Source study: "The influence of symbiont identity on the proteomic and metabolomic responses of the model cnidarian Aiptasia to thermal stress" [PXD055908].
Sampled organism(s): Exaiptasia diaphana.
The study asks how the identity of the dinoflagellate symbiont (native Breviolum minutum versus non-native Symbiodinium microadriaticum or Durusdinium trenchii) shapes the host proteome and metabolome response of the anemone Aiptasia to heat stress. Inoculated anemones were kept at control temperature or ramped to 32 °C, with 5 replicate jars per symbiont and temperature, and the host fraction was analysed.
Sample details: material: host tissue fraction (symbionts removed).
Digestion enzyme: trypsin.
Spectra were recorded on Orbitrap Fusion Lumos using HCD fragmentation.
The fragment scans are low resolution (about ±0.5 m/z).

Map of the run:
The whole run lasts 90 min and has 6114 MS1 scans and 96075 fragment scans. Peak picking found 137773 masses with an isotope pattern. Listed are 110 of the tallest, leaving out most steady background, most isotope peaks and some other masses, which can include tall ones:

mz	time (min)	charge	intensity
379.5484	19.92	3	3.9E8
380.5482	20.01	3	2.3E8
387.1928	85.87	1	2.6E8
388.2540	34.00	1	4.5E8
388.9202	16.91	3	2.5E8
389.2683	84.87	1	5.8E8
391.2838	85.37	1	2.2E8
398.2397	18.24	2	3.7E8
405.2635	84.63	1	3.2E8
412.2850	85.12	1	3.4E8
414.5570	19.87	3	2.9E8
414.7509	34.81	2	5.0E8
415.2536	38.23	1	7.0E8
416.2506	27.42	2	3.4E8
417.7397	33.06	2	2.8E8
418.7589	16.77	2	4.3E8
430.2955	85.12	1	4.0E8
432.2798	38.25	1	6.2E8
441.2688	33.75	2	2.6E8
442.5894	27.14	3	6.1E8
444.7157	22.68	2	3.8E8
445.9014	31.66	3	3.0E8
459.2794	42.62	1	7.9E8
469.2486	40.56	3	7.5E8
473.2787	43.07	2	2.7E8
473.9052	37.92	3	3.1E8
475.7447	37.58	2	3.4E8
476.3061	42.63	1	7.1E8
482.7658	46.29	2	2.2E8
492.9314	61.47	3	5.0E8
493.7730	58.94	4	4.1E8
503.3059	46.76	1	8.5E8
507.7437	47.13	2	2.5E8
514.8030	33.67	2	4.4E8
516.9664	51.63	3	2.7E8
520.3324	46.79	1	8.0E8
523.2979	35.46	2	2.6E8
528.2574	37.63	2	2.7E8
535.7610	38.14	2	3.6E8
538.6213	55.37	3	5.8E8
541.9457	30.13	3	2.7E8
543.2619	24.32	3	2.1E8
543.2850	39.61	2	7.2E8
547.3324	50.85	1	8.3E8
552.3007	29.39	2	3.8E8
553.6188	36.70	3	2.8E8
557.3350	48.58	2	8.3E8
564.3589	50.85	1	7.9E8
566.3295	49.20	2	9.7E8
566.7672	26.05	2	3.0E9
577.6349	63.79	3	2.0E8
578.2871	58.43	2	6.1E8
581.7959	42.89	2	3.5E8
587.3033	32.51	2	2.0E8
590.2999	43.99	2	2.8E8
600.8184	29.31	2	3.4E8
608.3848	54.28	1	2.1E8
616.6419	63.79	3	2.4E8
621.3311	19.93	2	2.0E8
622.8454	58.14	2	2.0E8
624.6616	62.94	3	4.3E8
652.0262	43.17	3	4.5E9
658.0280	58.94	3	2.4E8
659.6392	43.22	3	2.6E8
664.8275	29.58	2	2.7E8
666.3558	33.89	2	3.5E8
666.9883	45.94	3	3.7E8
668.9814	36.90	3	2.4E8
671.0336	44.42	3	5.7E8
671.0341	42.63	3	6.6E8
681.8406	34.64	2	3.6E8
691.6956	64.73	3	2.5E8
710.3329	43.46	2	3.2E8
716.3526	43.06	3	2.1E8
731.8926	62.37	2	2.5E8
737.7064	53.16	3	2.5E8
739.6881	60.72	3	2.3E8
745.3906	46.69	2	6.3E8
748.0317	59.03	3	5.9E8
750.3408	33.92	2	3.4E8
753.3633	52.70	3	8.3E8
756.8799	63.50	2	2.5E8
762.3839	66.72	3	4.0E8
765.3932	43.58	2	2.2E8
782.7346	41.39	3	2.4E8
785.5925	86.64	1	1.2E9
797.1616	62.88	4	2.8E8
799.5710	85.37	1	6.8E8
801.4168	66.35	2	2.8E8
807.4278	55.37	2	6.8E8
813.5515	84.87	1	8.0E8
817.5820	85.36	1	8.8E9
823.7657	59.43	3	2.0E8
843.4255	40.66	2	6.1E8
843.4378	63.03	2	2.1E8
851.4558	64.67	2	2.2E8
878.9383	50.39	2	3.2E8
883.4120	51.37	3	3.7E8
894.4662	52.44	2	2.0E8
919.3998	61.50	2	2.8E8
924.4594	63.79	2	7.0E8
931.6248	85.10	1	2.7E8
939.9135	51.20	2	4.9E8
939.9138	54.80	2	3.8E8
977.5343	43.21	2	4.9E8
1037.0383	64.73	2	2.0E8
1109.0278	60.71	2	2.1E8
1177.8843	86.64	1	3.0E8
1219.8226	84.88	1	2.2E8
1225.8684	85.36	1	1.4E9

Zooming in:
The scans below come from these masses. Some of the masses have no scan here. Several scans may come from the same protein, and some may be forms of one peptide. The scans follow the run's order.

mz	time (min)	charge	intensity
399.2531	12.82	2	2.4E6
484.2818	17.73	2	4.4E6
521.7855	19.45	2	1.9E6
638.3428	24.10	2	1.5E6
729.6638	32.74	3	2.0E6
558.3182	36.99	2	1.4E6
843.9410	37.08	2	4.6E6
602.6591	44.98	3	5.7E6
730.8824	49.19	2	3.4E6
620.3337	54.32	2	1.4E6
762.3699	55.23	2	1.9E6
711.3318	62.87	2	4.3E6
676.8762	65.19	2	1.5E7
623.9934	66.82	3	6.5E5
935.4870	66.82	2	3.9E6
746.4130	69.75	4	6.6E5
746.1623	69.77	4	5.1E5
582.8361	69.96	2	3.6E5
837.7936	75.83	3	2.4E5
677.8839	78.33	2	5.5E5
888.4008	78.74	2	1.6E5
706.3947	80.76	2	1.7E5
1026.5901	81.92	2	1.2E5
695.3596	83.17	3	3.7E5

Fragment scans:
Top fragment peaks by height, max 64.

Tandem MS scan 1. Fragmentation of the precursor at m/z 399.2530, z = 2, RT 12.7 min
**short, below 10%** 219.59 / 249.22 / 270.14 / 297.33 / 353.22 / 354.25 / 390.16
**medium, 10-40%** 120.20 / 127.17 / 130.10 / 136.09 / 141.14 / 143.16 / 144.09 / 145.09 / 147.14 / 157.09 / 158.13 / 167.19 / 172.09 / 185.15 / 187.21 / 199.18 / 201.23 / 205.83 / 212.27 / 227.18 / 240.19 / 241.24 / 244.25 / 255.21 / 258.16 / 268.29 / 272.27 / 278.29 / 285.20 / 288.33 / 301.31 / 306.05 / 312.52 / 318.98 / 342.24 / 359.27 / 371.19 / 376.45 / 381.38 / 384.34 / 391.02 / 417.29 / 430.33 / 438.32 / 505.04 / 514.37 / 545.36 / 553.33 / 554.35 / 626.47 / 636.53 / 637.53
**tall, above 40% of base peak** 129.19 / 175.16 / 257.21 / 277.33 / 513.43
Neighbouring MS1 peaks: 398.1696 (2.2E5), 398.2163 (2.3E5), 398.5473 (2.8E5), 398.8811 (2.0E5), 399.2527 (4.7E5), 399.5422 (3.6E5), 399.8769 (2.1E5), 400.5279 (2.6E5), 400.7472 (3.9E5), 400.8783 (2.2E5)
Suggested sequence: none found

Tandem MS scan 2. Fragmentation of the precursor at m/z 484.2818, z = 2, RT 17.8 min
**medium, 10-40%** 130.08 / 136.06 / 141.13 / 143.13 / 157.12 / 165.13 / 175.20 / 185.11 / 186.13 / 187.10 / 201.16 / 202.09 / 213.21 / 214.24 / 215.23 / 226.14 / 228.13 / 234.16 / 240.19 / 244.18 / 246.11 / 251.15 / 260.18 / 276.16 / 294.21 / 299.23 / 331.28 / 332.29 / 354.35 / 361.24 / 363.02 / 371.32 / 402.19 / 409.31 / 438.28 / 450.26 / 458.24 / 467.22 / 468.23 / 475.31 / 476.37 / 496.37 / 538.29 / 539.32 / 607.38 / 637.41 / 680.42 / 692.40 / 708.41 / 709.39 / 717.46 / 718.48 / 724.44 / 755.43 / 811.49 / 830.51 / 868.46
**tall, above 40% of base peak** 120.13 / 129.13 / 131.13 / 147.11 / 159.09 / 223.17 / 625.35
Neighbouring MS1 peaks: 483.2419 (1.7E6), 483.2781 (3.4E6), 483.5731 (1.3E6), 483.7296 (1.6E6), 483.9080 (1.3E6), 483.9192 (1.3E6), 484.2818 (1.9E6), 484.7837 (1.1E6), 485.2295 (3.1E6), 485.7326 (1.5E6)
Suggested sequence: HLADTVAIK [0.99]
Protein: Peptidase M20 dimerisation domain-containing protein (A0A913XXN4)
Peak identities: 129.13 (y(1)-H2O); 147.11 (y(1)); 223.17 (a(2)); 251.15 (b(2)); 260.18 (y(2)); 294.21 (a(3)); 331.28 (y(3)); 475.31 (parent-H2O++); 538.29 (b(5)); 637.41 (b(6)); 708.41 (b(7)); 717.46 (y(7)); 718.48 (y(7) isotope); 830.51 (y(8))

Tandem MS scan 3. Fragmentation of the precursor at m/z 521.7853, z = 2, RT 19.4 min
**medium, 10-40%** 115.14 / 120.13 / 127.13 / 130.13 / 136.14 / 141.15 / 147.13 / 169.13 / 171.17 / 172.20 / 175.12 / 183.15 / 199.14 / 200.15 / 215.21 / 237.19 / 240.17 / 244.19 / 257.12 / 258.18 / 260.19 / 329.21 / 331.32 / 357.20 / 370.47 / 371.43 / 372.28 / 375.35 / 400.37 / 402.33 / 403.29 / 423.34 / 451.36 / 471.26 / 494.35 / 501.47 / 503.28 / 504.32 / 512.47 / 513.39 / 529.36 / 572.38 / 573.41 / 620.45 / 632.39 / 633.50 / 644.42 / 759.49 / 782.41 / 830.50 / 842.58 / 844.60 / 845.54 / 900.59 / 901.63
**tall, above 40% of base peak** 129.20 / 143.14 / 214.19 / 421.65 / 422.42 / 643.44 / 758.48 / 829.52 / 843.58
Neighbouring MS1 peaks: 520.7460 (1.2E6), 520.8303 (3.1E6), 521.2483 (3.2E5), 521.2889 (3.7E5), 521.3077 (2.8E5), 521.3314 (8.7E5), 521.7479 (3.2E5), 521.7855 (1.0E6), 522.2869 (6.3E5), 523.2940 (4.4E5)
Suggested sequence: AAAADAAVAGVR [0.99]
Protein: Secretory carrier-associated membrane protein (A0A913Y304)
Peak identities: 115.14 (a(2)); 143.14 (b(2)); 175.12 (y(1)); 214.19 (b(3)); 331.32 (y(3)); 400.37 (b(5)); 402.33 (y(4)); 471.26 (b(6)); 501.47 (y(5)); 572.38 (y(6)); 573.41 (y(6) isotope); 643.44 (y(7)); 644.42 (y(7) isotope); 758.48 (y(8)); 759.49 (y(8) isotope); 829.52 (y(9)); 830.50 (y(9) isotope); 900.59 (y(10)); 901.63 (y(10) isotope)

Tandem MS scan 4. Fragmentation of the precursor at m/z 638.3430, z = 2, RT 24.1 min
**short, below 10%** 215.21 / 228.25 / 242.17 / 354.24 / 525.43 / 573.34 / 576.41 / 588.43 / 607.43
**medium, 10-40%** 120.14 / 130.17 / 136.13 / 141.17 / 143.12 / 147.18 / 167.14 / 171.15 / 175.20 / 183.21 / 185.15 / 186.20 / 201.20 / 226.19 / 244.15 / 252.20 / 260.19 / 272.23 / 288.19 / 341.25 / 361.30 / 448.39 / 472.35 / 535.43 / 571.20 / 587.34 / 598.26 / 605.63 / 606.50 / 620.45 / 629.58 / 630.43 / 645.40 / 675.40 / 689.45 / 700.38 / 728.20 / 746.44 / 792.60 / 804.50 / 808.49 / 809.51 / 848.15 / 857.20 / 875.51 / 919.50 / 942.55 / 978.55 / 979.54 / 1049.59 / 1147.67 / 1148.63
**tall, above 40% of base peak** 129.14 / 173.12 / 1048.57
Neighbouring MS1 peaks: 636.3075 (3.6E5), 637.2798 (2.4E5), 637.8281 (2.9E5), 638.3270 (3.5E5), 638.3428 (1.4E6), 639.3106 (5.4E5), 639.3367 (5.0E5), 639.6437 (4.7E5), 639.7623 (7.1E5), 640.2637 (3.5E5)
Suggested sequence: KVEDDIQSTLK [0.99]
Protein: 26S proteasome regulatory subunit 7 (A0A913YB38)
Peak identities: 129.14 (y(1)-H2O); 147.18 (y(1)); 228.25 (b(2)); 260.19 (y(2)); 361.30 (y(3)); 448.39 (y(4)); 472.35 (b(4)); 576.41 (y(5)); 587.34 (b(5)); 629.58 (parent-H2O++); 689.45 (y(6)); 700.38 (b(6)); 804.50 (y(7)); 919.50 (y(8)); 1048.57 (y(9)); 1049.59 (y(9) isotope); 1147.67 (y(10)); 1148.63 (y(10) isotope)

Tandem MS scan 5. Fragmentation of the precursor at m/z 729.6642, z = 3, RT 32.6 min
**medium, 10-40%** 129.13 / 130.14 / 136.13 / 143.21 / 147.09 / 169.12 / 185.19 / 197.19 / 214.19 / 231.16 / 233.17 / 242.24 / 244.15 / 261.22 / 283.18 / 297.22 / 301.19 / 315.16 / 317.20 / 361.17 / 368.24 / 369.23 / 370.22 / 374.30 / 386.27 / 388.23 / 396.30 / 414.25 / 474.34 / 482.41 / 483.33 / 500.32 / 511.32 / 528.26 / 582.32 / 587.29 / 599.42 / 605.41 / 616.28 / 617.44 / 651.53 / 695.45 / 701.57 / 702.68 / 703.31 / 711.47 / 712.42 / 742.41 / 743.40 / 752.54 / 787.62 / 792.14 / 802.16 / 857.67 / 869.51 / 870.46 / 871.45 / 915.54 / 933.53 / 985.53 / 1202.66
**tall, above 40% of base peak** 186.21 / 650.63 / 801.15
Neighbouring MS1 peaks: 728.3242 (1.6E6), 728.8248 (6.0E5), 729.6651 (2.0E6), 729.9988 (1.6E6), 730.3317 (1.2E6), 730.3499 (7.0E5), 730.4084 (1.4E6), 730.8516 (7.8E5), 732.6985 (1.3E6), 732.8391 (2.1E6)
Suggested sequence: NVM(ox)LLPVGSC(cam)DDGAHSQNEK [0.98]
Protein: Peptidase M20 dimerisation domain-containing protein (A0A913XXN4)
Peak identities: 129.13 (y(1)-H2O); 147.09 (y(1)); 186.21 (a(2)); 197.19 (b(2)-NH3); 214.19 (b(2)); 361.17 (b(3)); 474.34 (b(4)); 500.32 (y(4)-H2O); 587.29 (b(5) or y(5)-H2O); 605.41 (y(5)); 650.63 (b(12)-H2O++); 702.68 (y(13)++); 742.41 (y(6)); 743.40 (y(6) isotope); 752.54 (y(14)++); 801.15 (y(15)++); 857.67 (y(16)++); 870.46 (y(8)); 871.45 (y(8) isotope); 985.53 (y(9)); 1202.66 (b(11))

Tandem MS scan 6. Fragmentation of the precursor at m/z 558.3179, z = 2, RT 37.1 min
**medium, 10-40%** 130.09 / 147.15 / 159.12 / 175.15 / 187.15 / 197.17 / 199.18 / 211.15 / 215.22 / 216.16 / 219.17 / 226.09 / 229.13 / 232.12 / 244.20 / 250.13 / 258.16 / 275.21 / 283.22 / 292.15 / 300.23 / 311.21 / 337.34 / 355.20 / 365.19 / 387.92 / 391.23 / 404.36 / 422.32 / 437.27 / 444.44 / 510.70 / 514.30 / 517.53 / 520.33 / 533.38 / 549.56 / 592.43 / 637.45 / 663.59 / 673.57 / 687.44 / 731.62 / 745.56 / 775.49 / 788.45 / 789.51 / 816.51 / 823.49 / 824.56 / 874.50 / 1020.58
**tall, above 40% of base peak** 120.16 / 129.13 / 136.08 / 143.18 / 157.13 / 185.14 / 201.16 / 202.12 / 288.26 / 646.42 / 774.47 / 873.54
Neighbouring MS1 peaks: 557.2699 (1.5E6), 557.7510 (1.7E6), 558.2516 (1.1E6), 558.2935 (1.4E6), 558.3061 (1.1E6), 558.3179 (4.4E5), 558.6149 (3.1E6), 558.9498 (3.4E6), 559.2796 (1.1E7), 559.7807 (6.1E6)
Suggested sequence: not identified

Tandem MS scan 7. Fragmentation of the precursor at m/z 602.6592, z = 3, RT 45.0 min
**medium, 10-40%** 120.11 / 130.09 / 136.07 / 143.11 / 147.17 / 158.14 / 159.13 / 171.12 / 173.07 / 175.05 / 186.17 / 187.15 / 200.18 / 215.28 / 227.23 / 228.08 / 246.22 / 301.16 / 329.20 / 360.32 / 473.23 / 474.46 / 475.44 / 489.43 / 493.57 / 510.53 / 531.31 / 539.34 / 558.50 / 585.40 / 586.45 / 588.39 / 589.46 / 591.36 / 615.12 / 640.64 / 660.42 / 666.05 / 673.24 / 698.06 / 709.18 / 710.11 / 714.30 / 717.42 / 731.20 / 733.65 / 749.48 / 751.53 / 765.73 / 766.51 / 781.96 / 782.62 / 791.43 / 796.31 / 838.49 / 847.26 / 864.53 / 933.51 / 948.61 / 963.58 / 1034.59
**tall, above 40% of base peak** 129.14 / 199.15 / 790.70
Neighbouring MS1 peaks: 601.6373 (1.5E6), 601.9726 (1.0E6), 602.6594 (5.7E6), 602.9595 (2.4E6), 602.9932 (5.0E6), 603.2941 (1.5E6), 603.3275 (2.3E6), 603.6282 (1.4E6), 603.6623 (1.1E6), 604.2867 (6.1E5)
Suggested sequence: IINADTDDAKYIINVK [0.99]
Protein: 26S proteasome regulatory subunit 7 (A0A913YB38)
Peak identities: 129.14 (y(1)-H2O); 136.07 (imm Y); 147.17 (y(1)); 199.15 (a(2)); 227.23 (b(2)); 246.22 (y(2)); 360.32 (y(3)); 473.23 (y(4)); 640.64 (y(11)++); 698.06 (y(12)++); 733.65 (y(13)++); 749.48 (y(6)); 790.70 (y(14)++); 847.26 (y(15)++); 948.61 (y(8))

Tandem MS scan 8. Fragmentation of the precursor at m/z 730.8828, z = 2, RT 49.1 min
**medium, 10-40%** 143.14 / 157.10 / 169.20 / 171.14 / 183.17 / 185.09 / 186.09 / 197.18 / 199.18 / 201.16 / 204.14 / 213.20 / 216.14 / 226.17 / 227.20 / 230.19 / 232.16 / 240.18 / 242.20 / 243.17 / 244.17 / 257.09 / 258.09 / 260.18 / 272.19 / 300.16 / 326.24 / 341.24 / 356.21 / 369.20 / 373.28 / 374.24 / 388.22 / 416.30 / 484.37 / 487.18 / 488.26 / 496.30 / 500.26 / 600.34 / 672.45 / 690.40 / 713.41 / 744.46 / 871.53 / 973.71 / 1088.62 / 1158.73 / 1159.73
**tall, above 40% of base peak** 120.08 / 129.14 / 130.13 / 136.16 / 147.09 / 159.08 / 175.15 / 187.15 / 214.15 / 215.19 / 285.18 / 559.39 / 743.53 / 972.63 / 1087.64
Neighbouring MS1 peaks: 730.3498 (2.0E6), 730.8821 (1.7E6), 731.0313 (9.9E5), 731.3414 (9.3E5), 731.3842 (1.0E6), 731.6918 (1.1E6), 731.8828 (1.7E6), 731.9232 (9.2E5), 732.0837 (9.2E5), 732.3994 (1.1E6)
Suggested sequence: SGSAADTQAIADIIK [0.99]
Protein: Proteasome subunit beta (A0A913Y2R5)
Peak identities: 129.14 (y(1)-H2O); 147.09 (y(1)); 204.14 (a(3)); 214.15 (b(3)-H2O); 232.16 (b(3)); 242.20 (y(2)-H2O); 260.18 (y(2)); 285.18 (b(4)-H2O); 356.21 (b(5)-H2O); 373.28 (y(3)); 374.24 (b(5)); 488.26 (y(4)); 559.39 (y(5)); 672.45 (y(6)); 743.53 (y(7)); 744.46 (y(7) isotope); 871.53 (y(8)); 972.63 (y(9)); 973.71 (y(9) isotope); 1087.64 (y(10)); 1158.73 (y(11)); 1159.73 (y(11) isotope)

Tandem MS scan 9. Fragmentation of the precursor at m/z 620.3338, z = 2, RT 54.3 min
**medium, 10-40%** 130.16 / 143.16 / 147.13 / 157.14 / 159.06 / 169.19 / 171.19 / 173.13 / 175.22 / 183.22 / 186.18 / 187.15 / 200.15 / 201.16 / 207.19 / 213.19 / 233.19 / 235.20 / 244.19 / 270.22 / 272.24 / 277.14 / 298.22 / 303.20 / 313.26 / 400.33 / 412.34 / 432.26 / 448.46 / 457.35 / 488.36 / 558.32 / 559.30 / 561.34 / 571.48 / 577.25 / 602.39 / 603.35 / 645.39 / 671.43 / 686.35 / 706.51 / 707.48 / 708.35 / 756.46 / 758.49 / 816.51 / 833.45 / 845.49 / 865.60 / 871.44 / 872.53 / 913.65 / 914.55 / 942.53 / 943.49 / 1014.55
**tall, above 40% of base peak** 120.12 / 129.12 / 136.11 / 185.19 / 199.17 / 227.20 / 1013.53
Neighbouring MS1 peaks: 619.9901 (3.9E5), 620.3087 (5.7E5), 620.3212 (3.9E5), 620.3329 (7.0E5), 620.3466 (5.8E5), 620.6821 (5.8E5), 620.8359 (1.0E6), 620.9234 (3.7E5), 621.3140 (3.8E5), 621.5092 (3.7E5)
Suggested sequence: LLAAYFEEVGK [0.99]
Protein: Peptidase M20 dimerisation domain-containing protein (A0A913XXN4)
Peak identities: 120.12 (imm F); 129.12 (y(1)-H2O); 136.11 (imm Y); 147.13 (y(1)); 199.17 (a(2)); 227.20 (b(2)); 270.22 (a(3)); 298.22 (b(3)); 303.20 (y(3)); 432.26 (y(4)); 561.34 (y(5)); 708.35 (y(6)); 871.44 (y(7)); 872.53 (y(7) isotope); 942.53 (y(8)); 943.49 (y(8) isotope); 1013.53 (y(9)); 1014.55 (y(9) isotope)

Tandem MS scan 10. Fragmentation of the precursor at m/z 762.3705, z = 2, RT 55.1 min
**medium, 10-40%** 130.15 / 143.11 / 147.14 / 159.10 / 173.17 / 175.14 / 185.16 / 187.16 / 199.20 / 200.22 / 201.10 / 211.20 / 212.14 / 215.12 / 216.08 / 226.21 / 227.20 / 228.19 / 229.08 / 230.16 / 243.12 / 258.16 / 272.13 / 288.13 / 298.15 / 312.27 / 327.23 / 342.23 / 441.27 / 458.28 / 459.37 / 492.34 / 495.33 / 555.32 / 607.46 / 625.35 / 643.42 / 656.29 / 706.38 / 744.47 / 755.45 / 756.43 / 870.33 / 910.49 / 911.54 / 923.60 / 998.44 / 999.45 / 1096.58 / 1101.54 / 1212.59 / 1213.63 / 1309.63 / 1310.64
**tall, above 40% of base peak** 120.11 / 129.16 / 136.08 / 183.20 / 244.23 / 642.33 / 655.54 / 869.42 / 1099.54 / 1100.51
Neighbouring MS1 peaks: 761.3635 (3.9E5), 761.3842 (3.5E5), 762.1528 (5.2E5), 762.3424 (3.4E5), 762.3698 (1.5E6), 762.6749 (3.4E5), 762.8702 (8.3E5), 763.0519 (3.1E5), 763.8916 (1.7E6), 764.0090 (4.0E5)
Suggested sequence: LTPITENIFC(cam)C(cam)R [0.99]
Protein: Proteasome subunit beta (A0A913Y2R5)
Peak identities: 120.11 (imm F); 175.14 (y(1)); 187.16 (a(2)); 215.12 (b(2)); 312.27 (b(3)); 495.33 (y(3)); 625.35 (y(4)-NH3); 642.33 (y(4)); 643.42 (y(4) isotope); 655.54 (y(10)++ or b(6)); 755.45 (y(5)); 869.42 (y(6)); 998.44 (y(7)); 999.45 (y(7) isotope); 1099.54 (y(8)); 1100.51 (y(8) isotope); 1212.59 (y(9)); 1309.63 (y(10)); 1310.64 (y(10) isotope)

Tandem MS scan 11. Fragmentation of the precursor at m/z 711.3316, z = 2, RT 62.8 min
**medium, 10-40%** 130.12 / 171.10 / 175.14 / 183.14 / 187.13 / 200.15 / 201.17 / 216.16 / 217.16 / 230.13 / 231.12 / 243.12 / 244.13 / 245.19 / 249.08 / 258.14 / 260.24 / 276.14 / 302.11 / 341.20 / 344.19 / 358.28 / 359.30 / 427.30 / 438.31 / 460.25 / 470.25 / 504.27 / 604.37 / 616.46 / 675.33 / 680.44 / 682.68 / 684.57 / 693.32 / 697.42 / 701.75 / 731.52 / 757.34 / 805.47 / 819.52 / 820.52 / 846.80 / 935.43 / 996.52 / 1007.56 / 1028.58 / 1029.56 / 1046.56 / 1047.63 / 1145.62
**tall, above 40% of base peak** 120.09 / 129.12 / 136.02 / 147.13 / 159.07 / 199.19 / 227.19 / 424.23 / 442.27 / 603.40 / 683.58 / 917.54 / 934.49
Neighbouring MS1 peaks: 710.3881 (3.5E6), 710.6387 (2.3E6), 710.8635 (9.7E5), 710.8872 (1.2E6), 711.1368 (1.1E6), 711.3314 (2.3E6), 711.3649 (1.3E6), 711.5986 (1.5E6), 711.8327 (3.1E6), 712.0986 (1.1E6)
Suggested sequence: EDGWDTDPFVLK [0.99]
Protein: Peptidase M20 dimerisation domain-containing protein (A0A913XXN4)
Peak identities: 120.09 (imm F); 129.12 (y(1)-H2O); 147.13 (y(1)); 159.07 (imm W); 217.16 (a(2)); 227.19 (b(2)-H2O); 243.12 (y(2)-NH3); 245.19 (b(2)); 260.24 (y(2)); 302.11 (b(3)); 359.30 (y(3)); 460.25 (a(4)); 470.25 (b(4)-H2O); 603.40 (y(5)); 604.37 (y(5) isotope); 819.52 (y(7)); 934.49 (y(8)); 935.43 (y(8) isotope)

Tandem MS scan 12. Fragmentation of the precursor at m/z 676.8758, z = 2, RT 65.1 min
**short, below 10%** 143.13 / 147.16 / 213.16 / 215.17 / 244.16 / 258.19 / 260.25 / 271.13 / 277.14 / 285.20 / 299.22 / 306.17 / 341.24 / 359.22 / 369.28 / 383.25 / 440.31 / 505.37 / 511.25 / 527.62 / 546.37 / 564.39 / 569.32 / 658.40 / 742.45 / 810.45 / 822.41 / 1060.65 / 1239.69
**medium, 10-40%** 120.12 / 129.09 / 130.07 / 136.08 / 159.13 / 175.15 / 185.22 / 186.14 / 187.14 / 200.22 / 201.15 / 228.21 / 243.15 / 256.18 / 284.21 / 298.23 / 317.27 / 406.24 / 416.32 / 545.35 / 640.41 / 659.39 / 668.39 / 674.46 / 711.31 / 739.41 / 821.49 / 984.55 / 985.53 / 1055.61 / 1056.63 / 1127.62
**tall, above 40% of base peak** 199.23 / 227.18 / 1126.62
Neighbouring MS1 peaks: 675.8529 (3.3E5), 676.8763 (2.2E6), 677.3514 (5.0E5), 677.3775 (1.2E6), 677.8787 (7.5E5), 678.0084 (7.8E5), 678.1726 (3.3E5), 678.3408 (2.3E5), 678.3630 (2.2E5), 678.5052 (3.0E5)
Against scan 9, this peptide measures about 113.08 Da heavier. Shared peaks include scan 9's b(2) and b(3). Moved by the same mass: scan 9's y(1) to 260.25 (y(2) here), y(3) to 416.32 (y(4) here), y(4) to 545.35 (y(5) here), y(5) to 674.46 (y(6) here), y(6) to 821.49 (y(7) here).
Suggested sequence: LLAAYFEEVGKL [0.99]
Protein: Peptidase M20 dimerisation domain-containing protein (A0A913XXN4)
Peak identities: 120.12 (imm F); 136.08 (imm Y); 199.23 (a(2)); 227.18 (b(2)); 260.25 (y(2)); 298.23 (b(3)); 317.27 (y(3)); 341.24 (a(4)); 369.28 (b(4)); 416.32 (y(4)); 545.35 (y(5)); 674.46 (y(6)); 821.49 (y(7)); 822.41 (y(7) isotope); 984.55 (y(8)); 985.53 (y(8) isotope); 1055.61 (y(9)); 1056.63 (y(9) isotope); 1126.62 (y(10)); 1127.62 (y(10) isotope); 1239.69 (y(11))

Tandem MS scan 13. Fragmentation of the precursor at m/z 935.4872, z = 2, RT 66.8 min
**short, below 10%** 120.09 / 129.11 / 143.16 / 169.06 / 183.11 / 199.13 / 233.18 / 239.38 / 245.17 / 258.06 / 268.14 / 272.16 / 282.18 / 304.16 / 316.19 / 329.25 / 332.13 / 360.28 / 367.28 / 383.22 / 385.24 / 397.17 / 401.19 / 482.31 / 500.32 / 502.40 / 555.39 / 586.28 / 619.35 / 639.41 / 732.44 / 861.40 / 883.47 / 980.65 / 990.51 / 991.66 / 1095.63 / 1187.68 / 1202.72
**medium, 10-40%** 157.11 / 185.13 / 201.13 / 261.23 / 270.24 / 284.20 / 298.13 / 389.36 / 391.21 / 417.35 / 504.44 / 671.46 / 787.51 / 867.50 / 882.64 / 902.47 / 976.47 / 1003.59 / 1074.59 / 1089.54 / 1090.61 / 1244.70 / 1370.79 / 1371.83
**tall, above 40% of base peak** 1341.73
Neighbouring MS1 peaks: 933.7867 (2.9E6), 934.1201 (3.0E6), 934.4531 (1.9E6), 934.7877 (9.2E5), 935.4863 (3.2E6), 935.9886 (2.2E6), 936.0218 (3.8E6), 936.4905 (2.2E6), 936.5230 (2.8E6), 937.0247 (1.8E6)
Suggested sequence: LAVTDPAILDELDIDEK [0.99]
Protein: Eukaryotic translation initiation factor 2 subunit 1 (A0A913WTE2)
Peak identities: 129.11 (y(1)-H2O); 157.11 (a(2)); 185.13 (b(2)); 284.20 (b(3)); 367.28 (b(4)-H2O); 385.24 (b(4)); 391.21 (y(3)); 482.31 (b(5)-H2O); 500.32 (b(5)); 504.44 (y(4)); 619.35 (y(5)); 732.44 (y(6)); 861.40 (y(7)); 976.47 (y(8)); 1089.54 (y(9)); 1090.61 (y(9) isotope); 1202.72 (y(10)); 1370.79 (y(12)); 1371.83 (y(12) isotope)

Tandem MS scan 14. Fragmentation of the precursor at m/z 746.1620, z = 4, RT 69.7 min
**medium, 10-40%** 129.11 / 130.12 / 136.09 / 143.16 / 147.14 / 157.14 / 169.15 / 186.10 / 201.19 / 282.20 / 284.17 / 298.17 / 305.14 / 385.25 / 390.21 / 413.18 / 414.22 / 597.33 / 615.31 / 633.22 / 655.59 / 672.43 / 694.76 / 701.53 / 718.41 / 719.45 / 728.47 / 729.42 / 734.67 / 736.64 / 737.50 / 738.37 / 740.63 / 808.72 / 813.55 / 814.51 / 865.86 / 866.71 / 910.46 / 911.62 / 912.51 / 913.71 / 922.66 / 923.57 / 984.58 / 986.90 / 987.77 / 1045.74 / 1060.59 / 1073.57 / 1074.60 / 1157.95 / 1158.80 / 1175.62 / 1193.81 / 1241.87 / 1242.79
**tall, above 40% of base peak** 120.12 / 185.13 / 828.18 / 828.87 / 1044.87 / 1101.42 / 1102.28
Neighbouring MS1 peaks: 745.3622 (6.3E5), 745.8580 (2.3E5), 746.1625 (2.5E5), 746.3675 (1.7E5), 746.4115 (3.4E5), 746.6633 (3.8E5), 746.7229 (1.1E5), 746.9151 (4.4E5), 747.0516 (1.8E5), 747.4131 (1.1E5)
Against scan 13, the neutral mass is about 1111.66 Da heavier. The peaks in common include that scan's b(2), b(3) and b(4).
Suggested sequence: LAVTDPAILDELDIDEKTKETLLANIK [0.99]
Protein: Eukaryotic translation initiation factor 2 subunit 1 (A0A913WTE2)
Peak identities: 129.11 (y(1)-H2O); 147.14 (y(1)); 157.14 (a(2)); 185.13 (b(2)); 284.17 (b(3)); 385.25 (b(4)); 597.33 (b(6)); 734.67 (y(19)+++); 740.63 (b(14)++); 808.72 (y(14)++); 828.18 (y(22)+++); 865.86 (y(15)++); 922.66 (y(16)++); 986.90 (y(17)++); 1044.87 (y(18)++); 1101.42 (y(19)++); 1157.95 (y(20)++); 1241.87 (y(22)++)

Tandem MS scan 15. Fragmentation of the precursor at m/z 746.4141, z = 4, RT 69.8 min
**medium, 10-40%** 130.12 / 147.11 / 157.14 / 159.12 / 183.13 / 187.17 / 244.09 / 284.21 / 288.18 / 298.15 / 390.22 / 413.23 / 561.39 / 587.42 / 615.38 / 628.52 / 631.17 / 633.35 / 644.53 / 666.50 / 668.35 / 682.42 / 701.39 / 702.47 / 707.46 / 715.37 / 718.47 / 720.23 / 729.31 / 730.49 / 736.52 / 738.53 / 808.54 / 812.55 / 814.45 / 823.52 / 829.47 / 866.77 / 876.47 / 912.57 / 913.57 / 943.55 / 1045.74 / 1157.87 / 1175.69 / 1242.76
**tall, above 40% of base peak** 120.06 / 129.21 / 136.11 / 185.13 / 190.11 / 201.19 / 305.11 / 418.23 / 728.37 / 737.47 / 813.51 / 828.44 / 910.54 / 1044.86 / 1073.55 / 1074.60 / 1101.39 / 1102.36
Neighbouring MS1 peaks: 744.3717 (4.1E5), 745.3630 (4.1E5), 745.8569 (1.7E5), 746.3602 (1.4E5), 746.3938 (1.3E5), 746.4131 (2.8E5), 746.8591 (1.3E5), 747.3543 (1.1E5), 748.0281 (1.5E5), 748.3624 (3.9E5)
Suggested sequence: LAVTDPAILDELDIDEKTKETLLANIK with an M+1 precursor [0.95]
Protein: Eukaryotic translation initiation factor 2 subunit 1 (A0A913WTE2)
Peak identities: 147.11 (y(1)); 157.14 (a(2)); 185.13 (b(2)); 284.21 (b(3)); 615.38 (y(16)+++); 668.35 (b(7)); 808.54 (y(14)++); 828.44 (y(22)+++); 876.47 (b(9)-H2O); 1044.86 (y(18)++); 1101.39 (y(19)++); 1157.87 (y(20)++)

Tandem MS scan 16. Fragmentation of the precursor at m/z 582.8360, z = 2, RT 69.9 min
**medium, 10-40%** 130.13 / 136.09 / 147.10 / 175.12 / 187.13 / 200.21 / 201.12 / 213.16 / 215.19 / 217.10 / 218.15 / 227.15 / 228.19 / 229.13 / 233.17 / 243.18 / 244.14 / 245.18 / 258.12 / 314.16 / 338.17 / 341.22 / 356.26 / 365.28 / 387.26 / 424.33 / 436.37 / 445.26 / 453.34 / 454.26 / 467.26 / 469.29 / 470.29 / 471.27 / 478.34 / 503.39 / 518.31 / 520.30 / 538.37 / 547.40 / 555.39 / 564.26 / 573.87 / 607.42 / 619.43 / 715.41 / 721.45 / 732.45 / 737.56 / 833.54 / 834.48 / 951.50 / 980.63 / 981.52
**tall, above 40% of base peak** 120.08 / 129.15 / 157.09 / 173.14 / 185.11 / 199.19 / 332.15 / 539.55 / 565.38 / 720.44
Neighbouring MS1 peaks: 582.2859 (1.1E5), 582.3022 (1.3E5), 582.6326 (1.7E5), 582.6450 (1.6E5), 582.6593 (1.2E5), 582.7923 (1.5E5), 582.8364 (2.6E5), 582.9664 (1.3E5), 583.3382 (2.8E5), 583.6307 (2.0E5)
Suggested sequence: SPFLLEIFAK [0.99]
Protein: Unconventional myosin-VIIa-like (A0A913YLU0)
Peak identities: 120.08 (imm F); 129.15 (y(1)-H2O); 147.10 (y(1)); 157.09 (a(2)); 185.11 (b(2)); 218.15 (y(2)); 314.16 (b(3)-H2O); 332.15 (b(3)); 365.28 (y(3)); 445.26 (b(4)); 478.34 (y(4)); 539.55 (y(9)++); 573.87 (parent-H2O++); 607.42 (y(5)); 720.44 (y(6)); 721.45 (y(6) isotope); 833.54 (y(7)); 834.48 (y(7) isotope); 980.63 (y(8)); 981.52 (y(8) isotope)

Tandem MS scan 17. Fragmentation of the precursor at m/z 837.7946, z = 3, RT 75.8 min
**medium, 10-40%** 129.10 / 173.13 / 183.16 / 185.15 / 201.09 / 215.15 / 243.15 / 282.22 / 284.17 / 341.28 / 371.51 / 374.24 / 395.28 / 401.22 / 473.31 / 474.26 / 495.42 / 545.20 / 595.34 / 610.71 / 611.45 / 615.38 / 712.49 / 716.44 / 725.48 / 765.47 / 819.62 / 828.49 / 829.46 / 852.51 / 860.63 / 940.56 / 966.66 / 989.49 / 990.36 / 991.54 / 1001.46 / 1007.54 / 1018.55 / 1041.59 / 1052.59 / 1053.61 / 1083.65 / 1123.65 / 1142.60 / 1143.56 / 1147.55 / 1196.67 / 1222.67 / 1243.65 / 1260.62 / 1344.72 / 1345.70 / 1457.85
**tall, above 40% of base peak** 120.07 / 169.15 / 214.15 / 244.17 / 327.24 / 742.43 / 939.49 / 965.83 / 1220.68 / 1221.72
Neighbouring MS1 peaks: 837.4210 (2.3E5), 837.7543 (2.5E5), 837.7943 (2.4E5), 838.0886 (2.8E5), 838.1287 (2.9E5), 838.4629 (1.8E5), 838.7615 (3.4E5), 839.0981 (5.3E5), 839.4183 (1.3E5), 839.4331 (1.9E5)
Suggested sequence: VNLIAAPLYVITTTTLDHEEGLK [0.99]
Protein: Eukaryotic translation initiation factor 2 subunit 1 (A0A913WTE2)
Peak identities: 129.10 (y(1)-H2O); 214.15 (b(2)); 243.15 (y(2)-NH3); 327.24 (b(3)); 712.49 (y(6)); 860.63 (y(15)++); 965.83 (y(17)++); 1001.46 (y(18)++); 1041.59 (y(9)); 1142.60 (y(10)); 1143.56 (y(10) isotope); 1243.65 (y(11)); 1344.72 (y(12)); 1345.70 (y(12) isotope); 1457.85 (y(13))

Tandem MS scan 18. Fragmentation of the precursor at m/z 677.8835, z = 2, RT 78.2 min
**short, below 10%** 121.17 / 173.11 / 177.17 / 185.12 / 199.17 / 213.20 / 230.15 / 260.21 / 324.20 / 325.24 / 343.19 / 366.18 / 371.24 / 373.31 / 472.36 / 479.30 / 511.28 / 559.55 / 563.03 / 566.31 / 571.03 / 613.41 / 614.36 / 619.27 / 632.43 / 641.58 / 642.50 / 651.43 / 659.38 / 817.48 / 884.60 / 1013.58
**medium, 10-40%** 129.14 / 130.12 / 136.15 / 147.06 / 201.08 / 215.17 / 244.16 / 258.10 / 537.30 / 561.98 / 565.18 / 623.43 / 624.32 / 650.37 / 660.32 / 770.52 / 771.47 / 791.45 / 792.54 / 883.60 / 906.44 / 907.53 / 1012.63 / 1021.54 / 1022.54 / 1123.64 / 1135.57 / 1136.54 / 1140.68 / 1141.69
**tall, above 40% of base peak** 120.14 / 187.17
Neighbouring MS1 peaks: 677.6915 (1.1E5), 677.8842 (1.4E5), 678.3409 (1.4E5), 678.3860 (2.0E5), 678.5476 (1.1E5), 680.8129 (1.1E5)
Suggested sequence: TLQEIFSYLLK [0.99]
Protein: Peptidase M20 dimerisation domain-containing protein (A0A913XXN4)
Peak identities: 120.14 (imm F); 129.14 (y(1)-H2O); 136.15 (imm Y); 147.06 (y(1)); 187.17 (a(2)); 215.17 (b(2)); 260.21 (y(2)); 343.19 (b(3)); 373.31 (y(3)); 472.36 (b(4)); 561.98 (y(9)-H2O++); 571.03 (y(9)++); 623.43 (y(5)); 770.52 (y(6)); 771.47 (y(6) isotope); 791.45 (a(7)); 883.60 (y(7)); 884.60 (y(7) isotope); 1012.63 (y(8)); 1013.58 (y(8) isotope); 1123.64 (y(9)-NH3); 1140.68 (y(9)); 1141.69 (y(9) isotope)

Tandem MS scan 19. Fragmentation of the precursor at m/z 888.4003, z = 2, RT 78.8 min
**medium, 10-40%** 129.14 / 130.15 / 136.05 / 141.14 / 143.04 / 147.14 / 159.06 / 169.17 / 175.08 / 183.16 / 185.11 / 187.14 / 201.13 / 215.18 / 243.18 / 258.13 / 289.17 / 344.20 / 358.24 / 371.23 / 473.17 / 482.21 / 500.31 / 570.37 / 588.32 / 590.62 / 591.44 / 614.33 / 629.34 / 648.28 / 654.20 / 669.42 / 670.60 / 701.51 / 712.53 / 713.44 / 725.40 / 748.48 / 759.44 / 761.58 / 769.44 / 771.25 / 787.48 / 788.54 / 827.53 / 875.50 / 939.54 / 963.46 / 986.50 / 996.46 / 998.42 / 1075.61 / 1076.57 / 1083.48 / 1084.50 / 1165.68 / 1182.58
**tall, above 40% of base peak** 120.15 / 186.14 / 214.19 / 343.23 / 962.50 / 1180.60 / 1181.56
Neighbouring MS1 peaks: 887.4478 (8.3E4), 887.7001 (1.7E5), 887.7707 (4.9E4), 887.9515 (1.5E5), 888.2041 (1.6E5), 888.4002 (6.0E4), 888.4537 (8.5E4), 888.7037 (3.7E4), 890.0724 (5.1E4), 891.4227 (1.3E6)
Suggested sequence: DDLEDLISNLEDDNR [0.99]
Protein: Dystrophin (A0A913X2B7)
Peak identities: 175.08 (y(1)); 289.17 (y(2)); 473.17 (b(4)); 570.37 (b(5)-H2O); 588.32 (b(5)); 648.28 (y(5)); 701.51 (b(6)); 761.58 (y(6)); 875.50 (y(7)); 962.50 (y(8)); 963.46 (y(8) isotope); 998.42 (b(9)-NH3); 1075.61 (y(9))

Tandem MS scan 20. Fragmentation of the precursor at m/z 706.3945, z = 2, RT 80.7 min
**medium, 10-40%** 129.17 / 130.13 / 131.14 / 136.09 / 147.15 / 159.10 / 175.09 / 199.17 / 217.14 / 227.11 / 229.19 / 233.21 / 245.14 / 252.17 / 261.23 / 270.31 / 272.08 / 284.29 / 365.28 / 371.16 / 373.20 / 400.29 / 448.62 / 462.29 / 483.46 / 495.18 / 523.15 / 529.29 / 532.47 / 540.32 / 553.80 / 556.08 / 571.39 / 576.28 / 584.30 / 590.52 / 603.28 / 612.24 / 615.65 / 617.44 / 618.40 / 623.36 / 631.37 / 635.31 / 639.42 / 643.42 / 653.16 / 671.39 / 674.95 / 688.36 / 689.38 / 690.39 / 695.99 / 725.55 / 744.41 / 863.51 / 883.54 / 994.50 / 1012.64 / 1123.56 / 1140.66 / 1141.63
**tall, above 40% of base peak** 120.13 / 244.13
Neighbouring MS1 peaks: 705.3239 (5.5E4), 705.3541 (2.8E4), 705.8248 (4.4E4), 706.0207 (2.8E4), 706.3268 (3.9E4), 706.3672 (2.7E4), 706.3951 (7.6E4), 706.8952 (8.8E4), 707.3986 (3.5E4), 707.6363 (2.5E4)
Against scan 18, this peptide measures about 57.02 Da heavier. The peaks in common include that scan's y(1), y(3), y(5), y(7), y(8) and y(9). Moved by the same mass: that scan's b(2) to 272.08, b(3) to 400.29, b(4) to 529.29.
Suggested sequence: (cam)-TLQEIFSYLLK [0.90]
Protein: Peptidase M20 dimerisation domain-containing protein (A0A913XXN4)
Peak identities: 120.13 (imm F); 129.17 (y(1)-H2O); 136.09 (imm Y); 147.15 (y(1)); 159.10 (b(1)); 244.13 (a(2)); 272.08 (b(2)); 373.20 (y(3)); 400.29 (b(3)); 529.29 (b(4)); 623.36 (y(5)); 883.54 (y(7)); 1012.64 (y(8)); 1140.66 (y(9)); 1141.63 (y(9) isotope)

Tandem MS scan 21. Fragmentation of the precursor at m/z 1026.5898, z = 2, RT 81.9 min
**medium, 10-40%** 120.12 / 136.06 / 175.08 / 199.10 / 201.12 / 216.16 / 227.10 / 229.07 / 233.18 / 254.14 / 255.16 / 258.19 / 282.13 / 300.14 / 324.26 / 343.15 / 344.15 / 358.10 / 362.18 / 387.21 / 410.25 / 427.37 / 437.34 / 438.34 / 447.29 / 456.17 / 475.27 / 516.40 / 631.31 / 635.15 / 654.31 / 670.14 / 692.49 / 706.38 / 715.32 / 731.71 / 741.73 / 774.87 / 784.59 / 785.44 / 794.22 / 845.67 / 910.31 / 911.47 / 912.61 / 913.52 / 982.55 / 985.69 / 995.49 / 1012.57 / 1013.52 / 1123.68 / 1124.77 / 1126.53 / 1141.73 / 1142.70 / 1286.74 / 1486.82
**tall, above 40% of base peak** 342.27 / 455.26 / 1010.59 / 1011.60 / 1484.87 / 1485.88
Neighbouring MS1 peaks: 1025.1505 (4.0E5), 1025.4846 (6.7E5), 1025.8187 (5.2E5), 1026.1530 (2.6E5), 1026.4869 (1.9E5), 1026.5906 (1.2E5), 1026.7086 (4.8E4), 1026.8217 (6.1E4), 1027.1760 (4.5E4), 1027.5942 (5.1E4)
Suggested sequence: LLDLLPTYLPEPLLQTGR [0.99]
Protein: Unconventional myosin-VIIa-like (A0A913YLU0)
Peak identities: 136.06 (imm Y); 175.08 (y(1)); 227.10 (b(2)); 324.26 (b(3)-H2O); 342.27 (b(3)); 427.37 (a(4)); 437.34 (b(4)-H2O); 455.26 (b(4)); 784.59 (y(7)); 911.47 (b(8)-H2O); 913.52 (y(8)); 1010.59 (y(9)); 1011.60 (y(9) isotope); 1123.68 (y(10)); 1124.77 (y(10) isotope); 1286.74 (y(11)); 1484.87 (y(13)); 1485.88 (y(13) isotope)

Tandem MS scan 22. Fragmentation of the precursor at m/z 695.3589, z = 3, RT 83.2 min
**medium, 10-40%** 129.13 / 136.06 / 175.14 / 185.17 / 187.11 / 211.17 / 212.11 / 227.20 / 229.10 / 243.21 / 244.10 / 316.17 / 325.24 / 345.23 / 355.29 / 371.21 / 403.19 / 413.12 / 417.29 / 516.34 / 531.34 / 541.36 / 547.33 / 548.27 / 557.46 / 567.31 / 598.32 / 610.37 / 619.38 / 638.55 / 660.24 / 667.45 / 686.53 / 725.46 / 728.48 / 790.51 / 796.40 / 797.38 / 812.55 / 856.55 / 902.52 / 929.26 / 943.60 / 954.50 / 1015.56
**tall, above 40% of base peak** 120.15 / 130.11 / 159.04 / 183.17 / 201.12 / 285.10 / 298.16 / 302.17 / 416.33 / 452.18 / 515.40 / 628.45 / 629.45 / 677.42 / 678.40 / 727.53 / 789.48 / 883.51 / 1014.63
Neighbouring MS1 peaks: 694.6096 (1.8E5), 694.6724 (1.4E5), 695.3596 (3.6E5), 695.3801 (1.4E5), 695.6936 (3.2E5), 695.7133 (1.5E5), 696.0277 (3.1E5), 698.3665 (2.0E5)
Suggested sequence: EVEPEWQTAASEVLVALGR [0.99]
Protein: Maestro heat-like repeat-containing protein family member 1 (A0A913YVS3)
Peak identities: 159.04 (imm W); 175.14 (y(1)); 201.12 (a(2)); 211.17 (b(2)-H2O); 229.10 (b(2)); 345.23 (y(3)); 416.33 (y(4)); 515.40 (y(5)); 516.34 (y(5) isotope); 628.45 (y(6)); 629.45 (y(6) isotope); 727.53 (y(7)); 728.48 (y(7) isotope); 856.55 (y(8)); 943.60 (y(9)); 1014.63 (y(10)); 1015.56 (y(10) isotope)

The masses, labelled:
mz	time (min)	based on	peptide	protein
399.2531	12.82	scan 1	unassigned	-
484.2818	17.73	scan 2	HLADTVAIK	Peptidase M20 dimerisation domain-containing protein (A0A913XXN4)
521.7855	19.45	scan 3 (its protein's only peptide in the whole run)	AAAADAAVAGVR	Secretory carrier-associated membrane protein (A0A913Y304) (rests on one peptide)
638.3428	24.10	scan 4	KVEDDIQSTLK	26S proteasome regulatory subunit 7 (A0A913YB38)
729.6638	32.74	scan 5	NVM(ox)LLPVGSC(cam)DDGAHSQNEK	Peptidase M20 dimerisation domain-containing protein (A0A913XXN4)
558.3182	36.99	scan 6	unassigned	-
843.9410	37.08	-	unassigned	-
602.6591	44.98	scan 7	IINADTDDAKYIINVK	26S proteasome regulatory subunit 7 (A0A913YB38)
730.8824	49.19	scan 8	SGSAADTQAIADIIK	Proteasome subunit beta (A0A913Y2R5)
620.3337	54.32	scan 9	LLAAYFEEVGK	Peptidase M20 dimerisation domain-containing protein (A0A913XXN4)
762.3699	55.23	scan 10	LTPITENIFC(cam)C(cam)R	Proteasome subunit beta (A0A913Y2R5)
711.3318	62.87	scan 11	EDGWDTDPFVLK	Peptidase M20 dimerisation domain-containing protein (A0A913XXN4)
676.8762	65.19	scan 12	LLAAYFEEVGKL	Peptidase M20 dimerisation domain-containing protein (A0A913XXN4)
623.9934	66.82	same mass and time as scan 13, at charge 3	LAVTDPAILDELDIDEK	Eukaryotic translation initiation factor 2 subunit 1 (A0A913WTE2)
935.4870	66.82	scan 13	LAVTDPAILDELDIDEK	Eukaryotic translation initiation factor 2 subunit 1 (A0A913WTE2)
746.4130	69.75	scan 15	LAVTDPAILDELDIDEKTKETLLANIK with an M+1 precursor	Eukaryotic translation initiation factor 2 subunit 1 (A0A913WTE2)
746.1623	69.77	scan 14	LAVTDPAILDELDIDEKTKETLLANIK	Eukaryotic translation initiation factor 2 subunit 1 (A0A913WTE2)
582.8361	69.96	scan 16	SPFLLEIFAK	Unconventional myosin-VIIa-like (A0A913YLU0)
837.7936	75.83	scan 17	VNLIAAPLYVITTTTLDHEEGLK	Eukaryotic translation initiation factor 2 subunit 1 (A0A913WTE2)
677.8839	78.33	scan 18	TLQEIFSYLLK	Peptidase M20 dimerisation domain-containing protein (A0A913XXN4)
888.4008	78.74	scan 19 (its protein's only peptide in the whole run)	DDLEDLISNLEDDNR	Dystrophin (A0A913X2B7) (rests on one peptide)
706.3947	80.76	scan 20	(cam)-TLQEIFSYLLK	Peptidase M20 dimerisation domain-containing protein (A0A913XXN4)
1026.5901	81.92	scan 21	LLDLLPTYLPEPLLQTGR	Unconventional myosin-VIIa-like (A0A913YLU0)
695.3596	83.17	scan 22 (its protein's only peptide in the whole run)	EVEPEWQTAASEVLVALGR	Maestro heat-like repeat-containing protein family member 1 (A0A913YVS3) (rests on one peptide)

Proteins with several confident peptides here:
- Scans 2, 5, 9, 11, 12, 18 and 20: 6 peptides of Peptidase M20 dimerisation domain-containing protein (A0A913XXN4). These scans cover residues 5-15, 23-31, 110-121, 382-401 and 413-424 of its 424 residues.
- Scans 4 and 7: 2 peptides of 26S proteasome regulatory subunit 7 (A0A913YB38). These scans cover residues 48-58 and 102-117 of its 434 residues.
- Scans 8 and 10: 2 peptides of Proteasome subunit beta (A0A913Y2R5). These scans cover residues 59-85 of its 225 residues.
- Scans 13, 14, 15 and 17: 3 peptides of Eukaryotic translation initiation factor 2 subunit 1 (A0A913WTE2). These scans cover residues 153-179 and 225-247 of its 314 residues.
- Scans 16 and 21: 2 peptides of Unconventional myosin-VIIa-like (A0A913YLU0). These scans cover residues 585-594 and 1863-1880 of its 2645 residues.